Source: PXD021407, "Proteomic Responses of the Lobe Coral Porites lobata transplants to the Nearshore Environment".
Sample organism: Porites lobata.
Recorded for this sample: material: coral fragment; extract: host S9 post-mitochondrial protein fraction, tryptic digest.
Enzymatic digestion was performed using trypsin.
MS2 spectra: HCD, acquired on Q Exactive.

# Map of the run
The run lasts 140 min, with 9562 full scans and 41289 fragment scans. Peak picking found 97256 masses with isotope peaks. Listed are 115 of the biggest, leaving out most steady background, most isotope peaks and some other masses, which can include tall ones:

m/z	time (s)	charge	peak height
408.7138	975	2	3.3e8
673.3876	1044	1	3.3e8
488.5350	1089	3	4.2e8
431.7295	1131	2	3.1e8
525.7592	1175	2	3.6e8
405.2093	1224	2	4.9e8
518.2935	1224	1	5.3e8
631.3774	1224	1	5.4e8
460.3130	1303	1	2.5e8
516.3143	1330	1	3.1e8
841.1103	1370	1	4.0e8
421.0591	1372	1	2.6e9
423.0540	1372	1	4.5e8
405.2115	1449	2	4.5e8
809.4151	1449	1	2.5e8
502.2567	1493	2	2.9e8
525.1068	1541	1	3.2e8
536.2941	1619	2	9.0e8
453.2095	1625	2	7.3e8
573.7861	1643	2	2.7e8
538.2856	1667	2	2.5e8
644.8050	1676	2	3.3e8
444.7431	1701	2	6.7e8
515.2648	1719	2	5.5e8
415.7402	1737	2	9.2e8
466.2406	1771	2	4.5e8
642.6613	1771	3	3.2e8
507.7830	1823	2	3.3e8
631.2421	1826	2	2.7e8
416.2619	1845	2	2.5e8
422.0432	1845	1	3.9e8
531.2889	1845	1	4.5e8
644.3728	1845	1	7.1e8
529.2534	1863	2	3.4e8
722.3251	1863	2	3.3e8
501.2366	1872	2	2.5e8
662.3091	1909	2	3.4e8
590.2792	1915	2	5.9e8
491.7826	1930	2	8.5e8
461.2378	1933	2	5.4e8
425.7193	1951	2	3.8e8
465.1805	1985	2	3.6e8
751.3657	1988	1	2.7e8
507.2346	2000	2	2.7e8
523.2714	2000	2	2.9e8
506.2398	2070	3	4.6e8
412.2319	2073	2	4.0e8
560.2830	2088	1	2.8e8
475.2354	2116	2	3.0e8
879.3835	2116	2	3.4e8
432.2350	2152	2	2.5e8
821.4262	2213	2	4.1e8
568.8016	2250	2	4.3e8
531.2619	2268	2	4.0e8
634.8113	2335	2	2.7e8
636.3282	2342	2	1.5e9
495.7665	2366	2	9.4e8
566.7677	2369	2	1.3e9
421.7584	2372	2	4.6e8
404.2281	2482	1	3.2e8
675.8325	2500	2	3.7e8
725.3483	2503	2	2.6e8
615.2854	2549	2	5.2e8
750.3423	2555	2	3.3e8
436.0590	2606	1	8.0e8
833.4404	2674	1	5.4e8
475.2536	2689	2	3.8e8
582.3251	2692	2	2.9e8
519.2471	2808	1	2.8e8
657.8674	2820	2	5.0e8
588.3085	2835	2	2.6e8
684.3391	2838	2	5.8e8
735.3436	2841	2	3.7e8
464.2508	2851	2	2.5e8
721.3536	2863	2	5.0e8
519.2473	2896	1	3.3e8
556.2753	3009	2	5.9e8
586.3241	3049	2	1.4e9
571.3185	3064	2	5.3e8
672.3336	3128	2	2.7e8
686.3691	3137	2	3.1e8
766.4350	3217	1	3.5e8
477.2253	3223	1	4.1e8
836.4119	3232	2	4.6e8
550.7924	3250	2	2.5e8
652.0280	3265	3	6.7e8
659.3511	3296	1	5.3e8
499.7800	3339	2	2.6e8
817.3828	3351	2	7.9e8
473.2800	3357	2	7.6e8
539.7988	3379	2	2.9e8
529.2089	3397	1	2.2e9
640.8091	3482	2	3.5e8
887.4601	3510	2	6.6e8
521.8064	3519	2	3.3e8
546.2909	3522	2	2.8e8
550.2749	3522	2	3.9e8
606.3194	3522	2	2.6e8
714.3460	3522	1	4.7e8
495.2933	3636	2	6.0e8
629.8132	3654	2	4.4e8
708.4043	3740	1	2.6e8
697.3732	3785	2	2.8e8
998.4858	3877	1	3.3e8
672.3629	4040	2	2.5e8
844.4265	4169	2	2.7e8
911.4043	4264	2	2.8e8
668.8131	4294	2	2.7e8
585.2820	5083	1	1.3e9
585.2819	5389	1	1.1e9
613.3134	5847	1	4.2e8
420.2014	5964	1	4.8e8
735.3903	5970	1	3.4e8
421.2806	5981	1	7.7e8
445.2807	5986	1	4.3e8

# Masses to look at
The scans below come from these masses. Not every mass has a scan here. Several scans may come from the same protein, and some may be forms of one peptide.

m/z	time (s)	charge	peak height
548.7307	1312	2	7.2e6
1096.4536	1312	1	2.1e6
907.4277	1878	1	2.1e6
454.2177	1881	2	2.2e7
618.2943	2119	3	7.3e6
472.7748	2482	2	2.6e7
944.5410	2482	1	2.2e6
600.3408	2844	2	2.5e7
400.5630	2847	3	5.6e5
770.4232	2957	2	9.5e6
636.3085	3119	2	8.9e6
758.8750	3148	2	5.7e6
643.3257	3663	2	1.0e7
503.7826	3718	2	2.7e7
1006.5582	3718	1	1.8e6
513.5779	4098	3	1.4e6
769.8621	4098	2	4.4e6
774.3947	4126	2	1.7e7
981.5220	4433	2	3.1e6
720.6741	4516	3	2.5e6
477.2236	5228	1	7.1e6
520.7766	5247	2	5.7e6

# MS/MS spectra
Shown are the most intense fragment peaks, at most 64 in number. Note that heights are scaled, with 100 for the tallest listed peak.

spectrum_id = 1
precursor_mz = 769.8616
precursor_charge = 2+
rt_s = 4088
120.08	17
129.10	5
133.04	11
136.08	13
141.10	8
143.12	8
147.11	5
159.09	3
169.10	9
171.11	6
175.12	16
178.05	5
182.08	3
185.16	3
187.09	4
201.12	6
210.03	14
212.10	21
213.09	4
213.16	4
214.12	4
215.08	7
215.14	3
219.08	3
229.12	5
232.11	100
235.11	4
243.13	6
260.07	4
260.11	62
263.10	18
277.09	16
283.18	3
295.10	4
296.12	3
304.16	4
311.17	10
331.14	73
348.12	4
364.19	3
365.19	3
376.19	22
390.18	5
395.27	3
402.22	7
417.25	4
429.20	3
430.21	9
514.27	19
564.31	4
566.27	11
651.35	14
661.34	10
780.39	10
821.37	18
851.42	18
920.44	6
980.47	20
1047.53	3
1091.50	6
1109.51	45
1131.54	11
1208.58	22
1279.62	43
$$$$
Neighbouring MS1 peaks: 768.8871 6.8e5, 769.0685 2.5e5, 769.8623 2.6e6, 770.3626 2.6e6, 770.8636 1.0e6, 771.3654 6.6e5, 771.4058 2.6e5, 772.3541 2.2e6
Rank 1: C(+57.02)VAVEEAESFIER
ID confidence: secure, 99%
Assignments: {"a2": 232.11, "b3": 331.14, "b2": 260.11, "y9": 1109.51, "y11": 1279.62, "y10": 1208.58, "y8": 980.47, "y7": 851.42, "imm F": 120.08, "y1": 175.12, "y5": 651.35, "a1": 133.04, "y6": 780.39, "b4": 430.21, "VA-CO internal": 143.12, "a4": 402.22, "VA internal": 171.11, "VE-CO internal": 201.12, "y9-H2O": 1091.50, "IE internal": 243.13, "VE internal": 229.12, "y4": 564.31, "y2": 304.16, "y3": 417.25, "SF internal": 235.11, "IE-CO internal": 215.14, "AVEE internal": 429.20}

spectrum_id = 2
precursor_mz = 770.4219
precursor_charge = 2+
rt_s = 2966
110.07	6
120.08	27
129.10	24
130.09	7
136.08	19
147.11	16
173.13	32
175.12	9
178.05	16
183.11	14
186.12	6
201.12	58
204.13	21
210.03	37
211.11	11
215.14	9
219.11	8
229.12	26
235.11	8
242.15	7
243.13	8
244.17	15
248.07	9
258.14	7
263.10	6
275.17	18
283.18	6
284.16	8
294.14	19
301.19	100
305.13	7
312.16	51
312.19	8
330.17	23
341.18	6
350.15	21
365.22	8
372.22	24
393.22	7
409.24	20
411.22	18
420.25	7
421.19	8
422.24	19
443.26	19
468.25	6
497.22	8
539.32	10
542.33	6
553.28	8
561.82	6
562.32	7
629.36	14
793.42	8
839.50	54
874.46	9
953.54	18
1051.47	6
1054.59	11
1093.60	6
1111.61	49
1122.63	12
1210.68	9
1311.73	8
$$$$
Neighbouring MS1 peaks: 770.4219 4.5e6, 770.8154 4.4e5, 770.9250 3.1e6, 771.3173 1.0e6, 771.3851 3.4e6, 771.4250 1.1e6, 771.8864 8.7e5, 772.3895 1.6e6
Rank 1: EVTVGTNPISVAAPGK
ID confidence: secure, 99%
Assignments: {"y3": 301.19, "a2": 201.12, "y9": 839.50, "b3-H2O": 312.16, "y12": 1111.61, "b2": 229.12, "y1-H2O": 129.10, "y4": 372.22, "b3": 330.17, "y2": 204.13, "y5": 443.26, "y10": 953.54, "b4-H2O": 411.22, "y1": 147.11, "y7": 629.36, "b2-H2O": 211.11, "y11": 1054.59, "PISVAA internal": 539.32, "y13": 1210.68, "y3-NH3": 284.16, "y14": 1311.73, "VAA internal": 242.15, "y1-NH3": 130.09, "TVG internal": 258.14, "y9(2+)": 420.25, "y12-H2O": 1093.60, "y6": 542.33, "y3-H2O": 283.18, "y2-H2O": 186.12, "b5-H2O": 468.25}

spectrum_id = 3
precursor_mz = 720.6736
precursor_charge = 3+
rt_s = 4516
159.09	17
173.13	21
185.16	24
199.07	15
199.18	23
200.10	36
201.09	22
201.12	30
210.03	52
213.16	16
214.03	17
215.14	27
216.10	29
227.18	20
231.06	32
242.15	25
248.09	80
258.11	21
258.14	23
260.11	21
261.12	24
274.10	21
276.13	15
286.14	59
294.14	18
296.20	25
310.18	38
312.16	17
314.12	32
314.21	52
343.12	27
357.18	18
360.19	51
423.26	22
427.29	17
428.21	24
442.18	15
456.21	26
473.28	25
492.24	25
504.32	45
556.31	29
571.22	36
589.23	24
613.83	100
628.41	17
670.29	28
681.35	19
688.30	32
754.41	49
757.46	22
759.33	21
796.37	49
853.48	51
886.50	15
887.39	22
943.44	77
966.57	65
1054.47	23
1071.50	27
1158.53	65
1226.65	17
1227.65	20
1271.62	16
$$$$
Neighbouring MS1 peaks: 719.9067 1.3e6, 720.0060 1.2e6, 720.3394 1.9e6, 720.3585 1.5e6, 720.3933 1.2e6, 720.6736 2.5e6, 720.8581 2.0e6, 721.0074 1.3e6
Rank 1: EAMQEVAQLSQFDEELYK selected as M+2
ID confidence: secure, 99%
Assignments: {"y7": 943.44, "y9": 1158.53, "y6": 796.37, "y2": 310.18, "b5-H2O": 571.22, "b6": 688.30, "b3-H2O": 314.12, "b6-H2O": 670.29, "y8": 1071.50, "QEVA internal": 428.21, "b5": 589.23, "y8-NH3": 1054.47, "y3": 423.26, "b8": 887.39, "b2": 201.09, "b7": 759.33, "y5": 681.35, "QEV internal": 357.18, "y10": 1271.62, "b4-H2O": 442.18}

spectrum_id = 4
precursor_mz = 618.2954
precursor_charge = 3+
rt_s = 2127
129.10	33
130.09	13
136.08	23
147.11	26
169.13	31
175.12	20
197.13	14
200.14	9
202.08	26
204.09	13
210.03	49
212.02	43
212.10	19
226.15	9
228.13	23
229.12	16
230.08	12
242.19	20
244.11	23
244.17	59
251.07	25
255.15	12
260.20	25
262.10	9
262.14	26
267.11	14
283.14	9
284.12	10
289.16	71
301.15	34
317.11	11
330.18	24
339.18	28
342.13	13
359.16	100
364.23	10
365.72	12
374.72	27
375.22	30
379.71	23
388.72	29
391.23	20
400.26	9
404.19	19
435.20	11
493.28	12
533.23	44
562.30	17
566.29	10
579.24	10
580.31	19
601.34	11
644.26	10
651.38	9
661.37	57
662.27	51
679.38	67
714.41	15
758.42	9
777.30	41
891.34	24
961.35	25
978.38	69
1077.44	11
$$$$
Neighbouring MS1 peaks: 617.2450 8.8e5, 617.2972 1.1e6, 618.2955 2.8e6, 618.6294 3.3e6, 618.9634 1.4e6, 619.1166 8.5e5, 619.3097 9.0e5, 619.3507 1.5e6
Rank 1: LLHESVPVSNDEEDNR
ID confidence: secure, 99%
Assignments: {"y2": 289.16, "y8": 978.38, "b6": 679.38, "b6-H2O": 661.37, "y5": 662.27, "y4": 533.23, "y6": 777.30, "VSN internal": 301.15, "VP-CO internal": 169.13, "b7(2+)": 388.72, "SN internal": 202.08, "y8-NH3": 961.35, "y7": 891.34, "b7-H2O(2+)": 379.71, "y1": 175.12, "y3": 404.19, "b5": 580.31, "b5-H2O": 562.30, "VP internal": 197.13, "HE internal": 267.11, "b4": 493.28, "ND internal": 230.08, "y9": 1077.44, "SND internal": 317.11, "b3": 364.23, "y5-H2O": 644.26, "y10-NH3(2+)": 579.24, "VSN-H2O internal": 283.14, "b7-H2O": 758.42, "a6": 651.38}

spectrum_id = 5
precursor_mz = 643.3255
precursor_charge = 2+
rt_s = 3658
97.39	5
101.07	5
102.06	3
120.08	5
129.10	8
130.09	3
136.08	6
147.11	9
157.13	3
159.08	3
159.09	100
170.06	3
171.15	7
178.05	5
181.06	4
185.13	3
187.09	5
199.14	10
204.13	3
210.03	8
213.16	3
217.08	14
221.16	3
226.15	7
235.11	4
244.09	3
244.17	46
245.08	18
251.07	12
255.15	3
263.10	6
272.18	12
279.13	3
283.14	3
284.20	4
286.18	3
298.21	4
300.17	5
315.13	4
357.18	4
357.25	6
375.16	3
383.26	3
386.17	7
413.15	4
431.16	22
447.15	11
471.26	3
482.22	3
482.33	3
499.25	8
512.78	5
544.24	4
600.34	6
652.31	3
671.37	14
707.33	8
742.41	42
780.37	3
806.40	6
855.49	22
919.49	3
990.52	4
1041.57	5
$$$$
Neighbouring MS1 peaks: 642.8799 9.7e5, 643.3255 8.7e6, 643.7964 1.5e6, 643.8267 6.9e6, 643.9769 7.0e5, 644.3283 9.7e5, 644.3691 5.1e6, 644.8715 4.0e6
Rank 1: DEWLAANELPK
ID confidence: secure, 99%
Assignments: {"imm W": 159.09, "y2": 244.17, "y7": 742.41, "y8": 855.49, "b3": 431.16, "b2": 245.08, "y6": 671.37, "a2": 217.08, "WL-CO internal": 272.18, "y1": 147.11, "y1-H2O": 129.10, "AANE internal": 386.17, "y2-H2O": 226.15, "y3": 357.25, "y5": 600.34, "y9-NH3(2+)": 512.78, "WL internal": 300.17, "y9": 1041.57, "b4": 544.24, "NEL internal": 357.18, "ANE internal": 315.13, "b3-H2O": 413.15, "LA internal": 185.13, "LA-CO internal": 157.13, "imm E": 102.06, "NE internal": 244.09, "y1-NH3": 130.09}

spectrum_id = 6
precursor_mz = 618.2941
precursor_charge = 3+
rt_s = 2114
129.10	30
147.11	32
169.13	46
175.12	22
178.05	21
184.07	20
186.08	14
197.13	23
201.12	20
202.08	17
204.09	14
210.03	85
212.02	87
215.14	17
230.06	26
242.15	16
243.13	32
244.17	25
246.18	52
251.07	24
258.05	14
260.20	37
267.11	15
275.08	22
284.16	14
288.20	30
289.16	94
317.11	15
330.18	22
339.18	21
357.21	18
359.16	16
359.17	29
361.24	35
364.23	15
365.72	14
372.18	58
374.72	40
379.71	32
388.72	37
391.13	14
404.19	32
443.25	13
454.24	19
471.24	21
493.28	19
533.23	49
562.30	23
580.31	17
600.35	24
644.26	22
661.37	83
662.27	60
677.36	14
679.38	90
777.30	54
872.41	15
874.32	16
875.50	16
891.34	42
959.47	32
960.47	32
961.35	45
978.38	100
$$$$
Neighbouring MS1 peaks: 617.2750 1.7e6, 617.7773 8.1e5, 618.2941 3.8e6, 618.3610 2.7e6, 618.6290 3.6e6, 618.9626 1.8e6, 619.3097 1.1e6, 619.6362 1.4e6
Same precursor as scan 4 and at about the same time. The peaks in common include scan 4's y1, y2, y3, y4, y5, y6, y7 and y8.
Rank 1: LLHESVPVSNDEEDNR
ID confidence: secure, 99%
Assignments: {"y8": 978.38, "y2": 289.16, "b6": 679.38, "b6-H2O": 661.37, "y5": 662.27, "y6": 777.30, "y4": 533.23, "VP-CO internal": 169.13, "y8-NH3": 961.35, "y7": 891.34, "b7(2+)": 388.72, "y3": 404.19, "b7-H2O(2+)": 379.71, "b5-H2O": 562.30, "VP internal": 197.13, "y1": 175.12, "y5-H2O": 644.26, "SN-H2O internal": 184.07, "b4": 493.28, "b5": 580.31, "SN internal": 202.08, "b8": 875.50, "y7-NH3": 874.32, "SND internal": 317.11, "b3": 364.23, "HE internal": 267.11, "SVP internal": 284.16}

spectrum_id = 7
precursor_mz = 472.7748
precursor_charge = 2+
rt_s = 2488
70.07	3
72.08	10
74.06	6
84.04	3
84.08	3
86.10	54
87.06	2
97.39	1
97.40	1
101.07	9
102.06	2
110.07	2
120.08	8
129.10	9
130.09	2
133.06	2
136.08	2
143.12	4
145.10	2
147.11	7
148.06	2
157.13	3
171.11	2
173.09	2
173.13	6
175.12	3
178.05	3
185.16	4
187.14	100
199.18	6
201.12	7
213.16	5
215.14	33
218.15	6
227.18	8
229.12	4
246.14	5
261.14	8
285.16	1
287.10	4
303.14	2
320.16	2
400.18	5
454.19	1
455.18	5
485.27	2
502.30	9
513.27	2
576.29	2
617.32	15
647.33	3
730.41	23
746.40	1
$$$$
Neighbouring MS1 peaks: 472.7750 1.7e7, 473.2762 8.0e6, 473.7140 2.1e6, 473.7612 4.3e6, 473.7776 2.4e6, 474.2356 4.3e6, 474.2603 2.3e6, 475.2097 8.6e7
Rank 1: TLIDGNIAK
ID confidence: secure, 99%
Assignments: {"a2": 187.14, "imm L/I": 86.10, "b2": 215.14, "y7": 730.41, "y6": 617.32, "y5": 502.30, "y1-H2O": 129.10, "LI internal": 227.18, "y2-NH3": 201.12, "y1": 147.11, "y2": 218.15, "a1": 74.06, "LI-CO internal": 199.18, "IDGN internal": 400.18, "ID internal": 229.12, "DGN internal": 287.10, "imm K-NH3": 84.08, "y5-NH3": 485.27, "y1-NH3": 130.09, "imm N": 87.06, "GNI internal": 285.16}

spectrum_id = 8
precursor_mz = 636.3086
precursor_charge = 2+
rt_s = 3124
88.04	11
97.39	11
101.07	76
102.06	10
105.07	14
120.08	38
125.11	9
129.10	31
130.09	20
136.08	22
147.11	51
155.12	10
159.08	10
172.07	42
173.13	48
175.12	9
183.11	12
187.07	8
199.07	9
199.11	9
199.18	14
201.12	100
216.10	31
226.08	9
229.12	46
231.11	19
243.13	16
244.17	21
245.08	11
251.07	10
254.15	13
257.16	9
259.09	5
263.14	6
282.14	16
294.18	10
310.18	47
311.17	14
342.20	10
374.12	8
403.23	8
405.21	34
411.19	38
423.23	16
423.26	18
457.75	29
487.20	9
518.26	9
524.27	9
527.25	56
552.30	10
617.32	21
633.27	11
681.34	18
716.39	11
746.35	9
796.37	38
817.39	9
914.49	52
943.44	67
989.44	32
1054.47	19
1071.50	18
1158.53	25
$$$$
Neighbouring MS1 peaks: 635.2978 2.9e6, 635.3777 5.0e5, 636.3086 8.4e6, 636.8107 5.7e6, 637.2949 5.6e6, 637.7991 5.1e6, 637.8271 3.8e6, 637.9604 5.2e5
Rank 1: LSQFDEELYK
ID confidence: secure, 99%
Assignments: {"b2": 201.12, "imm Q": 101.07, "y7": 943.44, "y8-H2O(2+)": 527.25, "y1": 147.11, "a2": 173.13, "y2": 310.18, "y6": 796.37, "imm F": 120.08, "SQ internal": 216.10, "y1-H2O": 129.10, "y9": 1158.53, "imm Y": 136.08, "y1-NH3": 130.09, "y8-NH3": 1054.47, "y3": 423.26, "y5": 681.34, "y8": 1071.50, "EL internal": 243.13, "b3-H2O": 311.17, "b2-H2O": 183.11, "imm D": 88.04, "DE internal": 245.08, "imm E": 102.06, "y4": 552.30, "DEEL internal": 487.20, "DEE internal": 374.12, "EE internal": 259.09}

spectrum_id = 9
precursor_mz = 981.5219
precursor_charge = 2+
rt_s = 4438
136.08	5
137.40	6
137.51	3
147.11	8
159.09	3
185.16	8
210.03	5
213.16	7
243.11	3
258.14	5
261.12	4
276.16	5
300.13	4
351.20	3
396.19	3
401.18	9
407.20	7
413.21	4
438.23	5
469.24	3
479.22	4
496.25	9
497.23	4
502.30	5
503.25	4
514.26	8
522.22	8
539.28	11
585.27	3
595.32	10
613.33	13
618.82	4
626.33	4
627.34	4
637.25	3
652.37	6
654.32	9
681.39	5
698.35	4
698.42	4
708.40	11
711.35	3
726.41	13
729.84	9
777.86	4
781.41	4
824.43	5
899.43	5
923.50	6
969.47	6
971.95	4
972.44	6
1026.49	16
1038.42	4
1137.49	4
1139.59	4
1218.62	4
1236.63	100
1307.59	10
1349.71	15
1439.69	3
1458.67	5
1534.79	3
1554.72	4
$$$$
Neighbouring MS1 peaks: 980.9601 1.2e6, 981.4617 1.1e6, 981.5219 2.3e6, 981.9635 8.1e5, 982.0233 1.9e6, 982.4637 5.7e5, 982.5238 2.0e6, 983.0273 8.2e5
Rank 1: VLTGGGQLPLGGMEITSGFK
ID confidence: secure, 99%
Assignments: {"y12": 1236.63, "y10": 1026.49, "y13": 1349.71, "b7": 613.33, "b8": 726.41, "y5": 539.28, "b8-H2O": 708.40, "b7-H2O": 595.32, "y1": 147.11, "a2": 185.16, "b2": 213.16, "y6": 652.37, "y9": 969.47, "y4": 438.23, "y11": 1139.59, "GGGQ internal": 300.13, "y12-H2O": 1218.62, "y12(2+)": 618.82, "a8": 698.42, "y7": 781.41, "GGQ internal": 243.11, "y3": 351.20, "PLGGME internal": 585.27, "y15": 1534.79}

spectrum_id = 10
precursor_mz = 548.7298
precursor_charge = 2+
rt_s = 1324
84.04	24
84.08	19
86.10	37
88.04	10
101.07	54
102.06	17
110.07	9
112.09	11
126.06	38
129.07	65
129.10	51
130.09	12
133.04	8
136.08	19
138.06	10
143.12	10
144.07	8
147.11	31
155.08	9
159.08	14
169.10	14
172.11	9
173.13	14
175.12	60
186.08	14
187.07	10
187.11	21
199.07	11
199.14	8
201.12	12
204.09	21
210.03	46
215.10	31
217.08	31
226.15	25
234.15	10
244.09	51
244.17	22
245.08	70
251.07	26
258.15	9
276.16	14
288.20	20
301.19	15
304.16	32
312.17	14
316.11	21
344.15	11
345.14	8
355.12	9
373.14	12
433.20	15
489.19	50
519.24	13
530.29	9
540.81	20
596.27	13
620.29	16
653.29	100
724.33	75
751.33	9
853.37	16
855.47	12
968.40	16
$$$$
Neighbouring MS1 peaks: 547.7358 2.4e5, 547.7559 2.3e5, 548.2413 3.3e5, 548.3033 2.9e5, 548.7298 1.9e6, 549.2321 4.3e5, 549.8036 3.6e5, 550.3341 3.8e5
Rank 1: GADEAGYEER
ID confidence: secure, 99%
Assignments: {"y5": 653.29, "y6": 724.33, "b2": 129.07, "y1": 175.12, "a2": 101.07, "b3": 244.09, "y2": 304.16, "imm E-H2O": 84.04, "ADE internal": 316.11, "imm Y": 136.08, "imm E": 102.06, "y7": 853.37, "y8": 968.40, "y3": 433.20, "y4": 596.27, "b4": 373.14, "imm R-NH3": 112.09, "imm D": 88.04, "b4-H2O": 355.12, "a4": 345.14}

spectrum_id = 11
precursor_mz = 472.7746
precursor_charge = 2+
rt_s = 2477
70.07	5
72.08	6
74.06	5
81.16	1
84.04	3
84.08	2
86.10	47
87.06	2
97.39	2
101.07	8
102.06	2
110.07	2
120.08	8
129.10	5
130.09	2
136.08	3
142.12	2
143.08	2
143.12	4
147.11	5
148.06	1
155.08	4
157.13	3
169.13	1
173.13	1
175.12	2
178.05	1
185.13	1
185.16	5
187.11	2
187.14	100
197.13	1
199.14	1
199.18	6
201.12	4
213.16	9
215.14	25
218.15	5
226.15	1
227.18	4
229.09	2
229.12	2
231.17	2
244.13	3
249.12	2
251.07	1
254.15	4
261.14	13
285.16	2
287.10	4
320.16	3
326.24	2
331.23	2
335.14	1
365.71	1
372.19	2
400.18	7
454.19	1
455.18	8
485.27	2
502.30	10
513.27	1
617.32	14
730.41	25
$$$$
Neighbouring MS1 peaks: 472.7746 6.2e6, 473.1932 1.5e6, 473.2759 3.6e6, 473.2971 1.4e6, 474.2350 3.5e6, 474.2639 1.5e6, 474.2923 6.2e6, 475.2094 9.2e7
The same precursor as scan 7 and at about the same time. Shared peaks include that scan's b2, y1, y2, y5, y6 and y7.
Rank 1: TLIDGNIAK
ID confidence: secure, 99%
Assignments: {"a2": 187.14, "imm L/I": 86.10, "b2": 215.14, "y7": 730.41, "y6": 617.32, "y5": 502.30, "IDGN internal": 400.18, "LI-CO internal": 199.18, "y2": 218.15, "y1-H2O": 129.10, "y1": 147.11, "a1": 74.06, "DGN internal": 287.10, "y2-NH3": 201.12, "LI internal": 227.18, "IA-CO internal": 157.13, "imm K-NH3": 84.08, "y1-NH3": 130.09, "imm N": 87.06, "ID internal": 229.12, "y5-NH3": 485.27, "y3": 331.23, "GNI internal": 285.16, "IA internal": 185.13, "y7(2+)": 365.71, "b2-H2O": 197.13}

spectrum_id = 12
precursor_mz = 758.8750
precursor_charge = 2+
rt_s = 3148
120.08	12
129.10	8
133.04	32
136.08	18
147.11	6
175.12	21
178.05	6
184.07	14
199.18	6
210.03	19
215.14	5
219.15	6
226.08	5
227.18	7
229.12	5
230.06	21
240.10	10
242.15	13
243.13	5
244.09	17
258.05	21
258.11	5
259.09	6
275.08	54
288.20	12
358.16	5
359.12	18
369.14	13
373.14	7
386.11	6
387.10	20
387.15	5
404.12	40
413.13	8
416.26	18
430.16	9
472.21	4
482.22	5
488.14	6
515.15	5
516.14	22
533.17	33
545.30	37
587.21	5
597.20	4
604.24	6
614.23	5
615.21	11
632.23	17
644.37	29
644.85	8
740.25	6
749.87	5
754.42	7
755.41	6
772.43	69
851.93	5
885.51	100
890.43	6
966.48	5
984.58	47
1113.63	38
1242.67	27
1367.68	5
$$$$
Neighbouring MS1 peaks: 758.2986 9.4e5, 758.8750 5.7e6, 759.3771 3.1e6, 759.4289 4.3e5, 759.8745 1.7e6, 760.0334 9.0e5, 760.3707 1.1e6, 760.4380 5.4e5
Rank 1: C(+57.02)NEEVIQVEQLR
ID confidence: secure, 99%
Assignments: {"y7": 885.51, "y6": 772.43, "b2": 275.08, "y8": 984.58, "b3": 404.12, "y9": 1113.63, "y4": 545.30, "b4": 533.17, "a1": 133.04, "y5": 644.37, "y10": 1242.67, "b4-NH3": 516.14, "b2-NH3": 258.05, "y1": 175.12, "b3-NH3": 387.10, "y3": 416.26, "NE internal": 244.09, "b5": 632.23, "IQ internal": 242.15, "y2": 288.20, "b5-NH3": 615.21, "EQ-H2O internal": 240.10, "y6-H2O": 754.42, "NEE internal": 373.14, "a5": 604.24, "y6-NH3": 755.41, "EE internal": 259.09, "b3-H2O": 386.11, "EEV internal": 358.16, "EQ internal": 258.11, "b5-H2O": 614.23, "precursor-H2O(2+)": 749.87, "EV internal": 229.12, "b4-H2O": 515.15, "NE-H2O internal": 226.08, "NEEV internal": 472.21}

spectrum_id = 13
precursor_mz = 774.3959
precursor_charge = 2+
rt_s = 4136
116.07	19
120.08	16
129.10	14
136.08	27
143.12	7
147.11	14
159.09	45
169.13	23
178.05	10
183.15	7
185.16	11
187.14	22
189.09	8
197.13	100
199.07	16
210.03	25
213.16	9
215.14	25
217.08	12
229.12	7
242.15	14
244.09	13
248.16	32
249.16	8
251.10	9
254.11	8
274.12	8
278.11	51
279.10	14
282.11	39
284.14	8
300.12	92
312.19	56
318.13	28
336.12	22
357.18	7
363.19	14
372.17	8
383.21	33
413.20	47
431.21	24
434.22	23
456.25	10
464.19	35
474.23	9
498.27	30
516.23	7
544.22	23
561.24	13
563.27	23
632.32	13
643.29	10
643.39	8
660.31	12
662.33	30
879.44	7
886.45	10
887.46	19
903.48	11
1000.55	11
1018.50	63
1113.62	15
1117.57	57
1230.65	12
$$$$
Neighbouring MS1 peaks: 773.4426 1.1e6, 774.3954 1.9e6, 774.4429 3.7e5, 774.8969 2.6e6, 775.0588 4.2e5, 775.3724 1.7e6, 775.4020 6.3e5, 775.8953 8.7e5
Rank 1: DTTLVDQIVEADTK
ID confidence: secure, 99%
Assignments: {"b3-H2O": 300.12, "y9": 1018.50, "y10": 1117.57, "b4-H2O": 413.20, "y2": 248.16, "y6": 662.33, "b3": 318.13, "b4": 431.21, "y5": 563.27, "y4": 434.22, "b2-H2O": 199.07, "y1-H2O": 129.10, "y1": 147.11, "y3": 363.19, "b2": 217.08, "y11": 1230.65, "y8": 903.48, "b8": 886.45, "LVDQ internal": 456.25, "a2": 189.09, "DQI internal": 357.18}

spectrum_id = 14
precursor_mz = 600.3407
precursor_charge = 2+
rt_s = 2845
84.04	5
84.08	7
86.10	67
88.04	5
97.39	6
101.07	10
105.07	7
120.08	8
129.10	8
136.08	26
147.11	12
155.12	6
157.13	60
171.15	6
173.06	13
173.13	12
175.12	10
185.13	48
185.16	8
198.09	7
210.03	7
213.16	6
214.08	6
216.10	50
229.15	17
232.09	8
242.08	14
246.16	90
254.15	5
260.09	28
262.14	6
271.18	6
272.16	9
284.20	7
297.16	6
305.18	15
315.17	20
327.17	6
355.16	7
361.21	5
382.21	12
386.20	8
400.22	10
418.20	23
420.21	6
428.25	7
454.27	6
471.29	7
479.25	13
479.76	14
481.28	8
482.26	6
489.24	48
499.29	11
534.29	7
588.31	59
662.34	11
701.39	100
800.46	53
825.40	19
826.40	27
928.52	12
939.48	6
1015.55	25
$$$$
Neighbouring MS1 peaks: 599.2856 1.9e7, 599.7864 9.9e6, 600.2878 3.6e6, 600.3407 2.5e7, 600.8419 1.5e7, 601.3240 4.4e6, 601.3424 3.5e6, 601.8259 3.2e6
Rank 1: ALSQVLVAGDAR
ID confidence: secure, 99%
Assignments: {"y7": 701.39, "y2": 246.16, "imm L/I": 86.10, "a2": 157.13, "y6": 588.31, "y8": 800.46, "SQ internal": 216.10, "b2": 185.13, "y5": 489.24, "y10": 1015.55, "y4": 418.20, "SQV internal": 315.17, "GD internal": 173.06, "y9": 928.52, "b4-H2O": 382.21, "b5": 499.29, "b4": 400.22, "imm Q": 101.07, "y1": 175.12, "b3": 272.16, "b5-H2O": 481.28, "VL-CO internal": 185.16, "a5": 471.29, "LVA internal": 284.20, "SQ-H2O internal": 198.09, "LSQV internal": 428.25, "b5-NH3": 482.26, "SQV-H2O internal": 297.16, "VL internal": 213.16, "imm D": 88.04, "imm Q-NH3": 84.04, "b3-H2O": 254.15}

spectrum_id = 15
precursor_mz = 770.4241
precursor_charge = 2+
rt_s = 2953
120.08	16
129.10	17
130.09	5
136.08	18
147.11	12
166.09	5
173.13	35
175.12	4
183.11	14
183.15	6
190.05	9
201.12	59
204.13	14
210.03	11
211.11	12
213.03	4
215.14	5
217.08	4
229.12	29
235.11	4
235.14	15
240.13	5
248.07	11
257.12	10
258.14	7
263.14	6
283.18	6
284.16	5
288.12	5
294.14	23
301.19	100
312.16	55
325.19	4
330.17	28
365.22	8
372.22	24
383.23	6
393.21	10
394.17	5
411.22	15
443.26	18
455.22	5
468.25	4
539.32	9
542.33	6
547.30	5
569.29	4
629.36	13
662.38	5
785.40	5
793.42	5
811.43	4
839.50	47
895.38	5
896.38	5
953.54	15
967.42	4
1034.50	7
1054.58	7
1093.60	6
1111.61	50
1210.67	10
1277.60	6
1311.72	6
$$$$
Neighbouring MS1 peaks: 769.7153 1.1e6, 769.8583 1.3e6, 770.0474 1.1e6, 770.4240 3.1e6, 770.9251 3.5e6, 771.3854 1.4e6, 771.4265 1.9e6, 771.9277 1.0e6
Same precursor as scan 2 and at about the same time. The peaks in common include scan 2's y6, y7, y9, y10, y11, y12, y13 and y14.
Rank 1: EVTVGTNPISVAAPGK
ID confidence: secure, 99%
Assignments: {"y3": 301.19, "a2": 201.12, "b3-H2O": 312.16, "y12": 1111.61, "y9": 839.50, "b2": 229.12, "b3": 330.17, "y4": 372.22, "y5": 443.26, "y1-H2O": 129.10, "y10": 953.54, "b4-H2O": 411.22, "y2": 204.13, "y7": 629.36, "y1": 147.11, "b2-H2O": 211.11, "y13": 1210.67, "PISVAA internal": 539.32, "y11": 1054.58, "TVG internal": 258.14, "y6": 542.33, "y14": 1311.72, "y3-H2O": 283.18, "y12-H2O": 1093.60, "y1-NH3": 130.09, "AAP internal": 240.13, "y12-H2O(2+)": 547.30, "y3-NH3": 284.16, "b5-H2O": 468.25, "b6-H2O": 569.29, "NPI internal": 325.19}

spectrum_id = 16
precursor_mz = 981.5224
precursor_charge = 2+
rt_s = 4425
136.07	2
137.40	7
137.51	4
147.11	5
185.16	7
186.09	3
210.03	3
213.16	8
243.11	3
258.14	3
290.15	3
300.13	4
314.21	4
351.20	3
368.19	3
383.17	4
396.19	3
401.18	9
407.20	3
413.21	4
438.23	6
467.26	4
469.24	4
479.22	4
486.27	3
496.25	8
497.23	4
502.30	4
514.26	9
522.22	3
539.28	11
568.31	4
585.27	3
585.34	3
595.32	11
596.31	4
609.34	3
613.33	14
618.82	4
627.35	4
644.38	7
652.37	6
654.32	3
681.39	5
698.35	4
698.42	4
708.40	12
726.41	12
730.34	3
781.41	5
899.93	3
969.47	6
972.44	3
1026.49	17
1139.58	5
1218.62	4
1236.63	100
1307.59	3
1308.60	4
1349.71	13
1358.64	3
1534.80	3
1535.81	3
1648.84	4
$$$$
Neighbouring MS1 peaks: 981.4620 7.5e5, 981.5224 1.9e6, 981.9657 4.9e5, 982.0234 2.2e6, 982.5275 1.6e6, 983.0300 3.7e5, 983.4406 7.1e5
The same precursor as scan 9 and at about the same time. The peaks in common include that scan's y7, y9, y10, y11, y12, y12(2+), y13 and y15.
Rank 1: VLTGGGQLPLGGMEITSGFK
ID confidence: secure, 99%
Assignments: {"y12": 1236.63, "y10": 1026.49, "b7": 613.33, "y13": 1349.71, "b8": 726.41, "b8-H2O": 708.40, "b7-H2O": 595.32, "y5": 539.28, "b2": 213.16, "a2": 185.16, "y9": 969.47, "y6": 652.37, "y4": 438.23, "y11": 1139.58, "y7": 781.41, "y1": 147.11, "y12-H2O": 1218.62, "y12(2+)": 618.82, "GGGQ internal": 300.13, "b7-NH3": 596.31, "b6-H2O": 467.26, "a8": 698.42, "b3": 314.21, "y17": 1648.84, "GGQ internal": 243.11, "GQ internal": 186.09, "PLGGME internal": 585.27, "y3": 351.20, "a7": 585.34, "y15 isotope": 1535.81, "y15": 1534.80}

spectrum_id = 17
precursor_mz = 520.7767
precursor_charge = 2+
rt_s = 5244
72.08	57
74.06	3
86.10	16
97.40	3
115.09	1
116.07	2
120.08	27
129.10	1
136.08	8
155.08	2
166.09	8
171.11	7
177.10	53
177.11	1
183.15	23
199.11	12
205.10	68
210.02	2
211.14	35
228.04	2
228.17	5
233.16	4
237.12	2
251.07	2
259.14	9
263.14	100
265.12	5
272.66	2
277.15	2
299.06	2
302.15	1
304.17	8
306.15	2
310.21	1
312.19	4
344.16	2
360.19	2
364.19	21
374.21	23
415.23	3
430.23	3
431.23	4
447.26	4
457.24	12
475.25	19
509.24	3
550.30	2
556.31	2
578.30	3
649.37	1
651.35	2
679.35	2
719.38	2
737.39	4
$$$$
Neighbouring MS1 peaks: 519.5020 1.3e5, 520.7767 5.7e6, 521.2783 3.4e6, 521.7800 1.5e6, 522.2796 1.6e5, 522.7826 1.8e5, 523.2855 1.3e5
Rank 1: GFVPLYTPF
ID confidence: probable, 95%
Assignments: {"y2": 263.14, "b2": 205.10, "imm V": 72.08, "a2": 177.10, "PL internal": 211.14, "imm F": 120.08, "PLY internal": 374.21, "PL-CO internal": 183.15, "y3": 364.19, "PLYT internal": 475.25, "imm L/I": 86.10, "TP internal": 199.11, "y1": 166.09, "imm Y": 136.08, "b3": 304.17, "TP-CO internal": 171.11, "YT internal": 265.12, "y6": 737.39, "y4-H2O": 509.24, "imm T": 74.06, "y6-H2O": 719.38, "YT-CO internal": 237.12, "LY internal": 277.15, "VPL internal": 310.21}

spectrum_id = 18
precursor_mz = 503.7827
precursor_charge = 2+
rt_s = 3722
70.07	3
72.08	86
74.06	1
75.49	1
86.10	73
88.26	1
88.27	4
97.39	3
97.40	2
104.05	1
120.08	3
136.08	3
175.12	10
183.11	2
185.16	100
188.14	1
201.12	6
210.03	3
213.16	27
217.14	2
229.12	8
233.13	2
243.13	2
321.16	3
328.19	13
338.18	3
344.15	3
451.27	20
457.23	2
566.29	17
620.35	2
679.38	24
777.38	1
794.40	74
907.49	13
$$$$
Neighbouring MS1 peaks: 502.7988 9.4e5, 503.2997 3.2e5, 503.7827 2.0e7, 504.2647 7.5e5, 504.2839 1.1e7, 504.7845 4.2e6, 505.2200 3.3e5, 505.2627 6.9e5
Rank 1: VLDLDLYR
ID confidence: secure, 99%
Assignments: {"a2": 185.16, "imm V": 72.08, "y6": 794.40, "imm L/I": 86.10, "b2": 213.16, "y5": 679.38, "y3": 451.27, "y4": 566.29, "b3": 328.19, "y7": 907.49, "y1": 175.12, "LD internal": 229.12, "LD-CO internal": 201.12, "DLD internal": 344.15, "y2": 338.18, "imm Y": 136.08, "y2-NH3": 321.16, "LDLD internal": 457.23, "y6-NH3": 777.38}

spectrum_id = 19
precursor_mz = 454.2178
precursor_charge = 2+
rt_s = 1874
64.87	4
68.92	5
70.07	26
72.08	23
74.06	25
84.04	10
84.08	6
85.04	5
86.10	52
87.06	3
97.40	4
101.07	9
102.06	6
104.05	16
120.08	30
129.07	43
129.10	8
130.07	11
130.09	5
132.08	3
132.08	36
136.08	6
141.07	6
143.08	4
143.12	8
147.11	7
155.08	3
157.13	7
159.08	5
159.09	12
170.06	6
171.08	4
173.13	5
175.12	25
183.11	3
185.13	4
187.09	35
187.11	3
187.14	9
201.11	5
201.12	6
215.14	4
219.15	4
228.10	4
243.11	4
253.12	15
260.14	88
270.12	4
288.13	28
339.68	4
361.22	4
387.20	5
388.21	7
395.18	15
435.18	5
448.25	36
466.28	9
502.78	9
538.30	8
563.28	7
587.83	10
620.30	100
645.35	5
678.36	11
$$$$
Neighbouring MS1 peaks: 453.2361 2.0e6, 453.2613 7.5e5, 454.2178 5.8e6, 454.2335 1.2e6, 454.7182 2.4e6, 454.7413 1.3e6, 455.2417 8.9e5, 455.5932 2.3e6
Rank 1: TWGDSSVR
ID confidence: secure, 99%
Assignments: {"y6": 620.30, "a2": 260.14, "y4": 448.25, "b2": 288.13, "a1": 74.06, "y1": 175.12, "imm V": 72.08, "y7-NH3(2+)": 395.18, "imm W": 159.09, "y5": 563.28, "b2-H2O": 270.12, "y3": 361.22, "SV internal": 187.11}

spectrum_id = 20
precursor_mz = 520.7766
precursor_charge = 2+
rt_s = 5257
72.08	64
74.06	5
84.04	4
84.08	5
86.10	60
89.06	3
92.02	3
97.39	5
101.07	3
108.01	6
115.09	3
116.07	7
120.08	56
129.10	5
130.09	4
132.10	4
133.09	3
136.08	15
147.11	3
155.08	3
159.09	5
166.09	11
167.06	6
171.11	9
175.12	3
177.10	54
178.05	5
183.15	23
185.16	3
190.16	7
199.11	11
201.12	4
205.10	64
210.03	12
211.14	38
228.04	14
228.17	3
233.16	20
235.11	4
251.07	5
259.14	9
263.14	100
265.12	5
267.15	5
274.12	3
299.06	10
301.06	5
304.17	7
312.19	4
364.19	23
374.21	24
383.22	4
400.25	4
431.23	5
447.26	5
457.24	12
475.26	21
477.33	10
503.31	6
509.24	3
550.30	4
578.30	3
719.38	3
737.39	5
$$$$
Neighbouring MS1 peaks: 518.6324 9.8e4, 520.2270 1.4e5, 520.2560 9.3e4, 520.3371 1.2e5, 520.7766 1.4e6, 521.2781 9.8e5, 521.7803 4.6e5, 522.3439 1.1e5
The same precursor as scan 17 and at about the same time. Recurring here: that scan's b2, b3, y1, y2, y3 and y6.
Rank 1: GFVPLYTPF
ID confidence: probable, 95%
Assignments: {"y2": 263.14, "b2": 205.10, "imm V": 72.08, "imm L/I": 86.10, "imm F": 120.08, "a2": 177.10, "PL internal": 211.14, "PLY internal": 374.21, "y3": 364.19, "PL-CO internal": 183.15, "PLYT internal": 475.26, "imm Y": 136.08, "TP internal": 199.11, "y1": 166.09, "TP-CO internal": 171.11, "b3": 304.17, "YT internal": 265.12, "imm T": 74.06, "y6": 737.39, "y6-H2O": 719.38, "y4-H2O": 509.24}

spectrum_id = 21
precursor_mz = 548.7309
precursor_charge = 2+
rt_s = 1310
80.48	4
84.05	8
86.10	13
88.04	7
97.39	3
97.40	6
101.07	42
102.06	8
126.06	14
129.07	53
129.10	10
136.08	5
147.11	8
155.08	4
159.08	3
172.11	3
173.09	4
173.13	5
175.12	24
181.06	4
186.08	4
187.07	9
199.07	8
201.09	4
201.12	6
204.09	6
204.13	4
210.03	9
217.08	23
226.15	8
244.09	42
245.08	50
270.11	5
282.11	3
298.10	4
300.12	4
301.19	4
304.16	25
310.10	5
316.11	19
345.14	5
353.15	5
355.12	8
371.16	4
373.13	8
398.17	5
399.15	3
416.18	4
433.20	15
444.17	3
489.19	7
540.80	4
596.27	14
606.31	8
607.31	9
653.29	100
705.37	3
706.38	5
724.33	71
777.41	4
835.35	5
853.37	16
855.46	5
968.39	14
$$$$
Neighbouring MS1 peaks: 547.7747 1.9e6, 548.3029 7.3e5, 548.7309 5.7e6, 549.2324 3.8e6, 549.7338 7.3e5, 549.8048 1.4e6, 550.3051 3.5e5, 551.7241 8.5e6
The same precursor as scan 10 and at about the same time. Recurring here: scan 10's y1, y2, y3, y4, y5, y6, y7 and y8.
Rank 1: GADEAGYEER
ID confidence: secure, 99%
Assignments: {"y5": 653.29, "y6": 724.33, "b2": 129.07, "DE internal": 245.08, "b3": 244.09, "a2": 101.07, "y2": 304.16, "y1": 175.12, "DE-CO internal": 217.08, "ADE internal": 316.11, "y7": 853.37, "y3": 433.20, "y8": 968.39, "y4": 596.27, "AD internal": 187.07, "b4": 373.13, "b4-H2O": 355.12, "imm E": 102.06, "imm E-H2O": 84.05, "imm D": 88.04, "a4": 345.14, "imm Y": 136.08, "y7-H2O": 835.35, "EA internal": 201.09, "ADE-H2O internal": 298.10, "y3-NH3": 416.18, "EA-CO internal": 173.09, "AD-CO internal": 159.08, "b5": 444.17}

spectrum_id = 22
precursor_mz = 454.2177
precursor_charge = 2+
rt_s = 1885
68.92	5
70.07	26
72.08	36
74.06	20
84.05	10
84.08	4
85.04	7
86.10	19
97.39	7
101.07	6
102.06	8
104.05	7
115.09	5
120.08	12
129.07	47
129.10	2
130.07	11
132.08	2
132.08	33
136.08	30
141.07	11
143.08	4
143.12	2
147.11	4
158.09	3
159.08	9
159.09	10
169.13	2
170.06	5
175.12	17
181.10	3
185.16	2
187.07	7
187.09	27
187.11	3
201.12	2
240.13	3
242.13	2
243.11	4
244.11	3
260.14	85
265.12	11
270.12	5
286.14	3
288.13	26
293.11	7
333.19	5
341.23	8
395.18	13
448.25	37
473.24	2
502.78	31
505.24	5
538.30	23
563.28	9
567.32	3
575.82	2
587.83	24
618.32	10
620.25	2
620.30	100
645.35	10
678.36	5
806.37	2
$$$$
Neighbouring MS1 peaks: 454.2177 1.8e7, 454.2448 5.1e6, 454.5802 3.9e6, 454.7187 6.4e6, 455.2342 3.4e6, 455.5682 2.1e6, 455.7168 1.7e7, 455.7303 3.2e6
The same precursor as scan 19 and at about the same time. The peaks in common include that scan's b2, y1, y4, y5 and y6.
Rank 1: TWGDSSVR
ID confidence: secure, 99%
Assignments: {"y6": 620.30, "a2": 260.14, "y4": 448.25, "imm V": 72.08, "b2": 288.13, "a1": 74.06, "y1": 175.12, "y7-NH3(2+)": 395.18, "imm W": 159.09, "y5": 563.28, "b2-H2O": 270.12, "WG internal": 244.11, "y1-NH3": 158.09, "SV internal": 187.11, "y7": 806.37}

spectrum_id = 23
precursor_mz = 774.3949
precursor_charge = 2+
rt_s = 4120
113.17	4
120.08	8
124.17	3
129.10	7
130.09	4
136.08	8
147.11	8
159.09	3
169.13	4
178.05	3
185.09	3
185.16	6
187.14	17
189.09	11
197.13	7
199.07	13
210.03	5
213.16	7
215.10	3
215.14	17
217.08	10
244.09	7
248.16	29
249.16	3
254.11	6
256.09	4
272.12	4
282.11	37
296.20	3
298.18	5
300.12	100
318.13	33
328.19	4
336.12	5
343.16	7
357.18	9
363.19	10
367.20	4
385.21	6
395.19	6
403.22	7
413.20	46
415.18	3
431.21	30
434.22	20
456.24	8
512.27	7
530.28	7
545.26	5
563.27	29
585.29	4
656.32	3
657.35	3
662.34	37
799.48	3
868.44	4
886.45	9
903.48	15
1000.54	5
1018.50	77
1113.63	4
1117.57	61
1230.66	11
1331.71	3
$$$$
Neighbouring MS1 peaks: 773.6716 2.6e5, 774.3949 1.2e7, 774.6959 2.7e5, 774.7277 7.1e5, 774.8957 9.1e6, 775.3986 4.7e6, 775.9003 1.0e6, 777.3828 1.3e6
The same precursor as scan 13 and at about the same time. Shared peaks include that scan's y3, y4, y5, y6, y8, y9, y10 and y11.
Rank 1: DTTLVDQIVEADTK
ID confidence: secure, 99%
Assignments: {"b3-H2O": 300.12, "y9": 1018.50, "y10": 1117.57, "b4-H2O": 413.20, "y6": 662.34, "b3": 318.13, "b4": 431.21, "y5": 563.27, "y2": 248.16, "y4": 434.22, "TL-CO internal": 187.14, "TL internal": 215.14, "y8": 903.48, "b2-H2O": 199.07, "y11": 1230.66, "a2": 189.09, "y3": 363.19, "b2": 217.08, "b8": 886.45, "DQI internal": 357.18, "LVDQ internal": 456.24, "y1": 147.11, "y1-H2O": 129.10, "VDQ internal": 343.16, "b5-H2O": 512.27, "b5": 530.28, "TL-H2O internal": 197.13, "DQ internal": 244.09, "a4": 403.22, "LV internal": 213.16, "LV-CO internal": 185.16, "y5-H2O": 545.26, "LVD internal": 328.19, "y1-NH3": 130.09, "b8-H2O": 868.44, "VD internal": 215.10, "VEAD internal": 415.18, "y12-H2O(2+)": 657.35, "y12": 1331.71}

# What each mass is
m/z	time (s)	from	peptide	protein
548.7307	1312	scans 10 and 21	GADEAGYEER	serine--tRNA ligase (A0ABN8PTH4)
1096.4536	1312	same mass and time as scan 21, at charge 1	GADEAGYEER	serine--tRNA ligase (A0ABN8PTH4)
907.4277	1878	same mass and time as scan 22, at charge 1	TWGDSSVR	serine--tRNA ligase (A0ABN8PTH4)
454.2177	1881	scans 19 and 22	TWGDSSVR	serine--tRNA ligase (A0ABN8PTH4)
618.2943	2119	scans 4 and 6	LLHESVPVSNDEEDNR	serine--tRNA ligase (A0ABN8PTH4)
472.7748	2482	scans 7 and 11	TLIDGNIAK	serine--tRNA ligase (A0ABN8PTH4)
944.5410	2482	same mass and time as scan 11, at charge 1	TLIDGNIAK	serine--tRNA ligase (A0ABN8PTH4)
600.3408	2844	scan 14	ALSQVLVAGDAR	Malate dehydrogenase (A0ABN8RKU3)
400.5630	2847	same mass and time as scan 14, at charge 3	ALSQVLVAGDAR	Malate dehydrogenase (A0ABN8RKU3)
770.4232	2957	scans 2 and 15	EVTVGTNPISVAAPGK	Malate dehydrogenase (A0ABN8RKU3)
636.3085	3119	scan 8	LSQFDEELYK	serine--tRNA ligase (A0ABN8PTH4)
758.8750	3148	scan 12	C(+57.02)NEEVIQVEQLR	serine--tRNA ligase (A0ABN8PTH4)
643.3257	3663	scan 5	DEWLAANELPK	serine--tRNA ligase (A0ABN8PTH4)
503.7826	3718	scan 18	VLDLDLYR	serine--tRNA ligase (A0ABN8PTH4)
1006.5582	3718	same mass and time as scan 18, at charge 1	VLDLDLYR	serine--tRNA ligase (A0ABN8PTH4)
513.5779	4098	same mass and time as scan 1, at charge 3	C(+57.02)VAVEEAESFIER	Malate dehydrogenase (A0ABN8RKU3)
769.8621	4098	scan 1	C(+57.02)VAVEEAESFIER	Malate dehydrogenase (A0ABN8RKU3)
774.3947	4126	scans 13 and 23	DTTLVDQIVEADTK	serine--tRNA ligase (A0ABN8PTH4)
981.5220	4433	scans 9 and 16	VLTGGGQLPLGGMEITSGFK	Malate dehydrogenase (A0ABN8RKU3)
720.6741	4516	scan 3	EAMQEVAQLSQFDEELYK selected as M+2	serine--tRNA ligase (A0ABN8PTH4)
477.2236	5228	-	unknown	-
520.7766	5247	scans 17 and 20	GFVPLYTPF	serine--tRNA ligase (A0ABN8PTH4)

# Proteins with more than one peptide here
- Scans 1, 2, 9, 14, 15 and 16: 4 peptides of Malate dehydrogenase (PLOB_00021033, A0ABN8RKU3). These scans cover residues 46-58, 72-83, 195-210 and 258-277 of its 400 residues.
- Scans 3, 4, 5, 6, 7, 8, 10, 11, 12, 13, 17, 18, 19, 20, 21, 22 and 23: 11 peptides of serine--tRNA ligase (PLOB_00046572, A0ABN8PTH4). These scans cover residues 32-39, 59-72, 139-159, 169-184, 188-195, 249-257, 262-279, 284-293 and 309-319 of its 539 residues.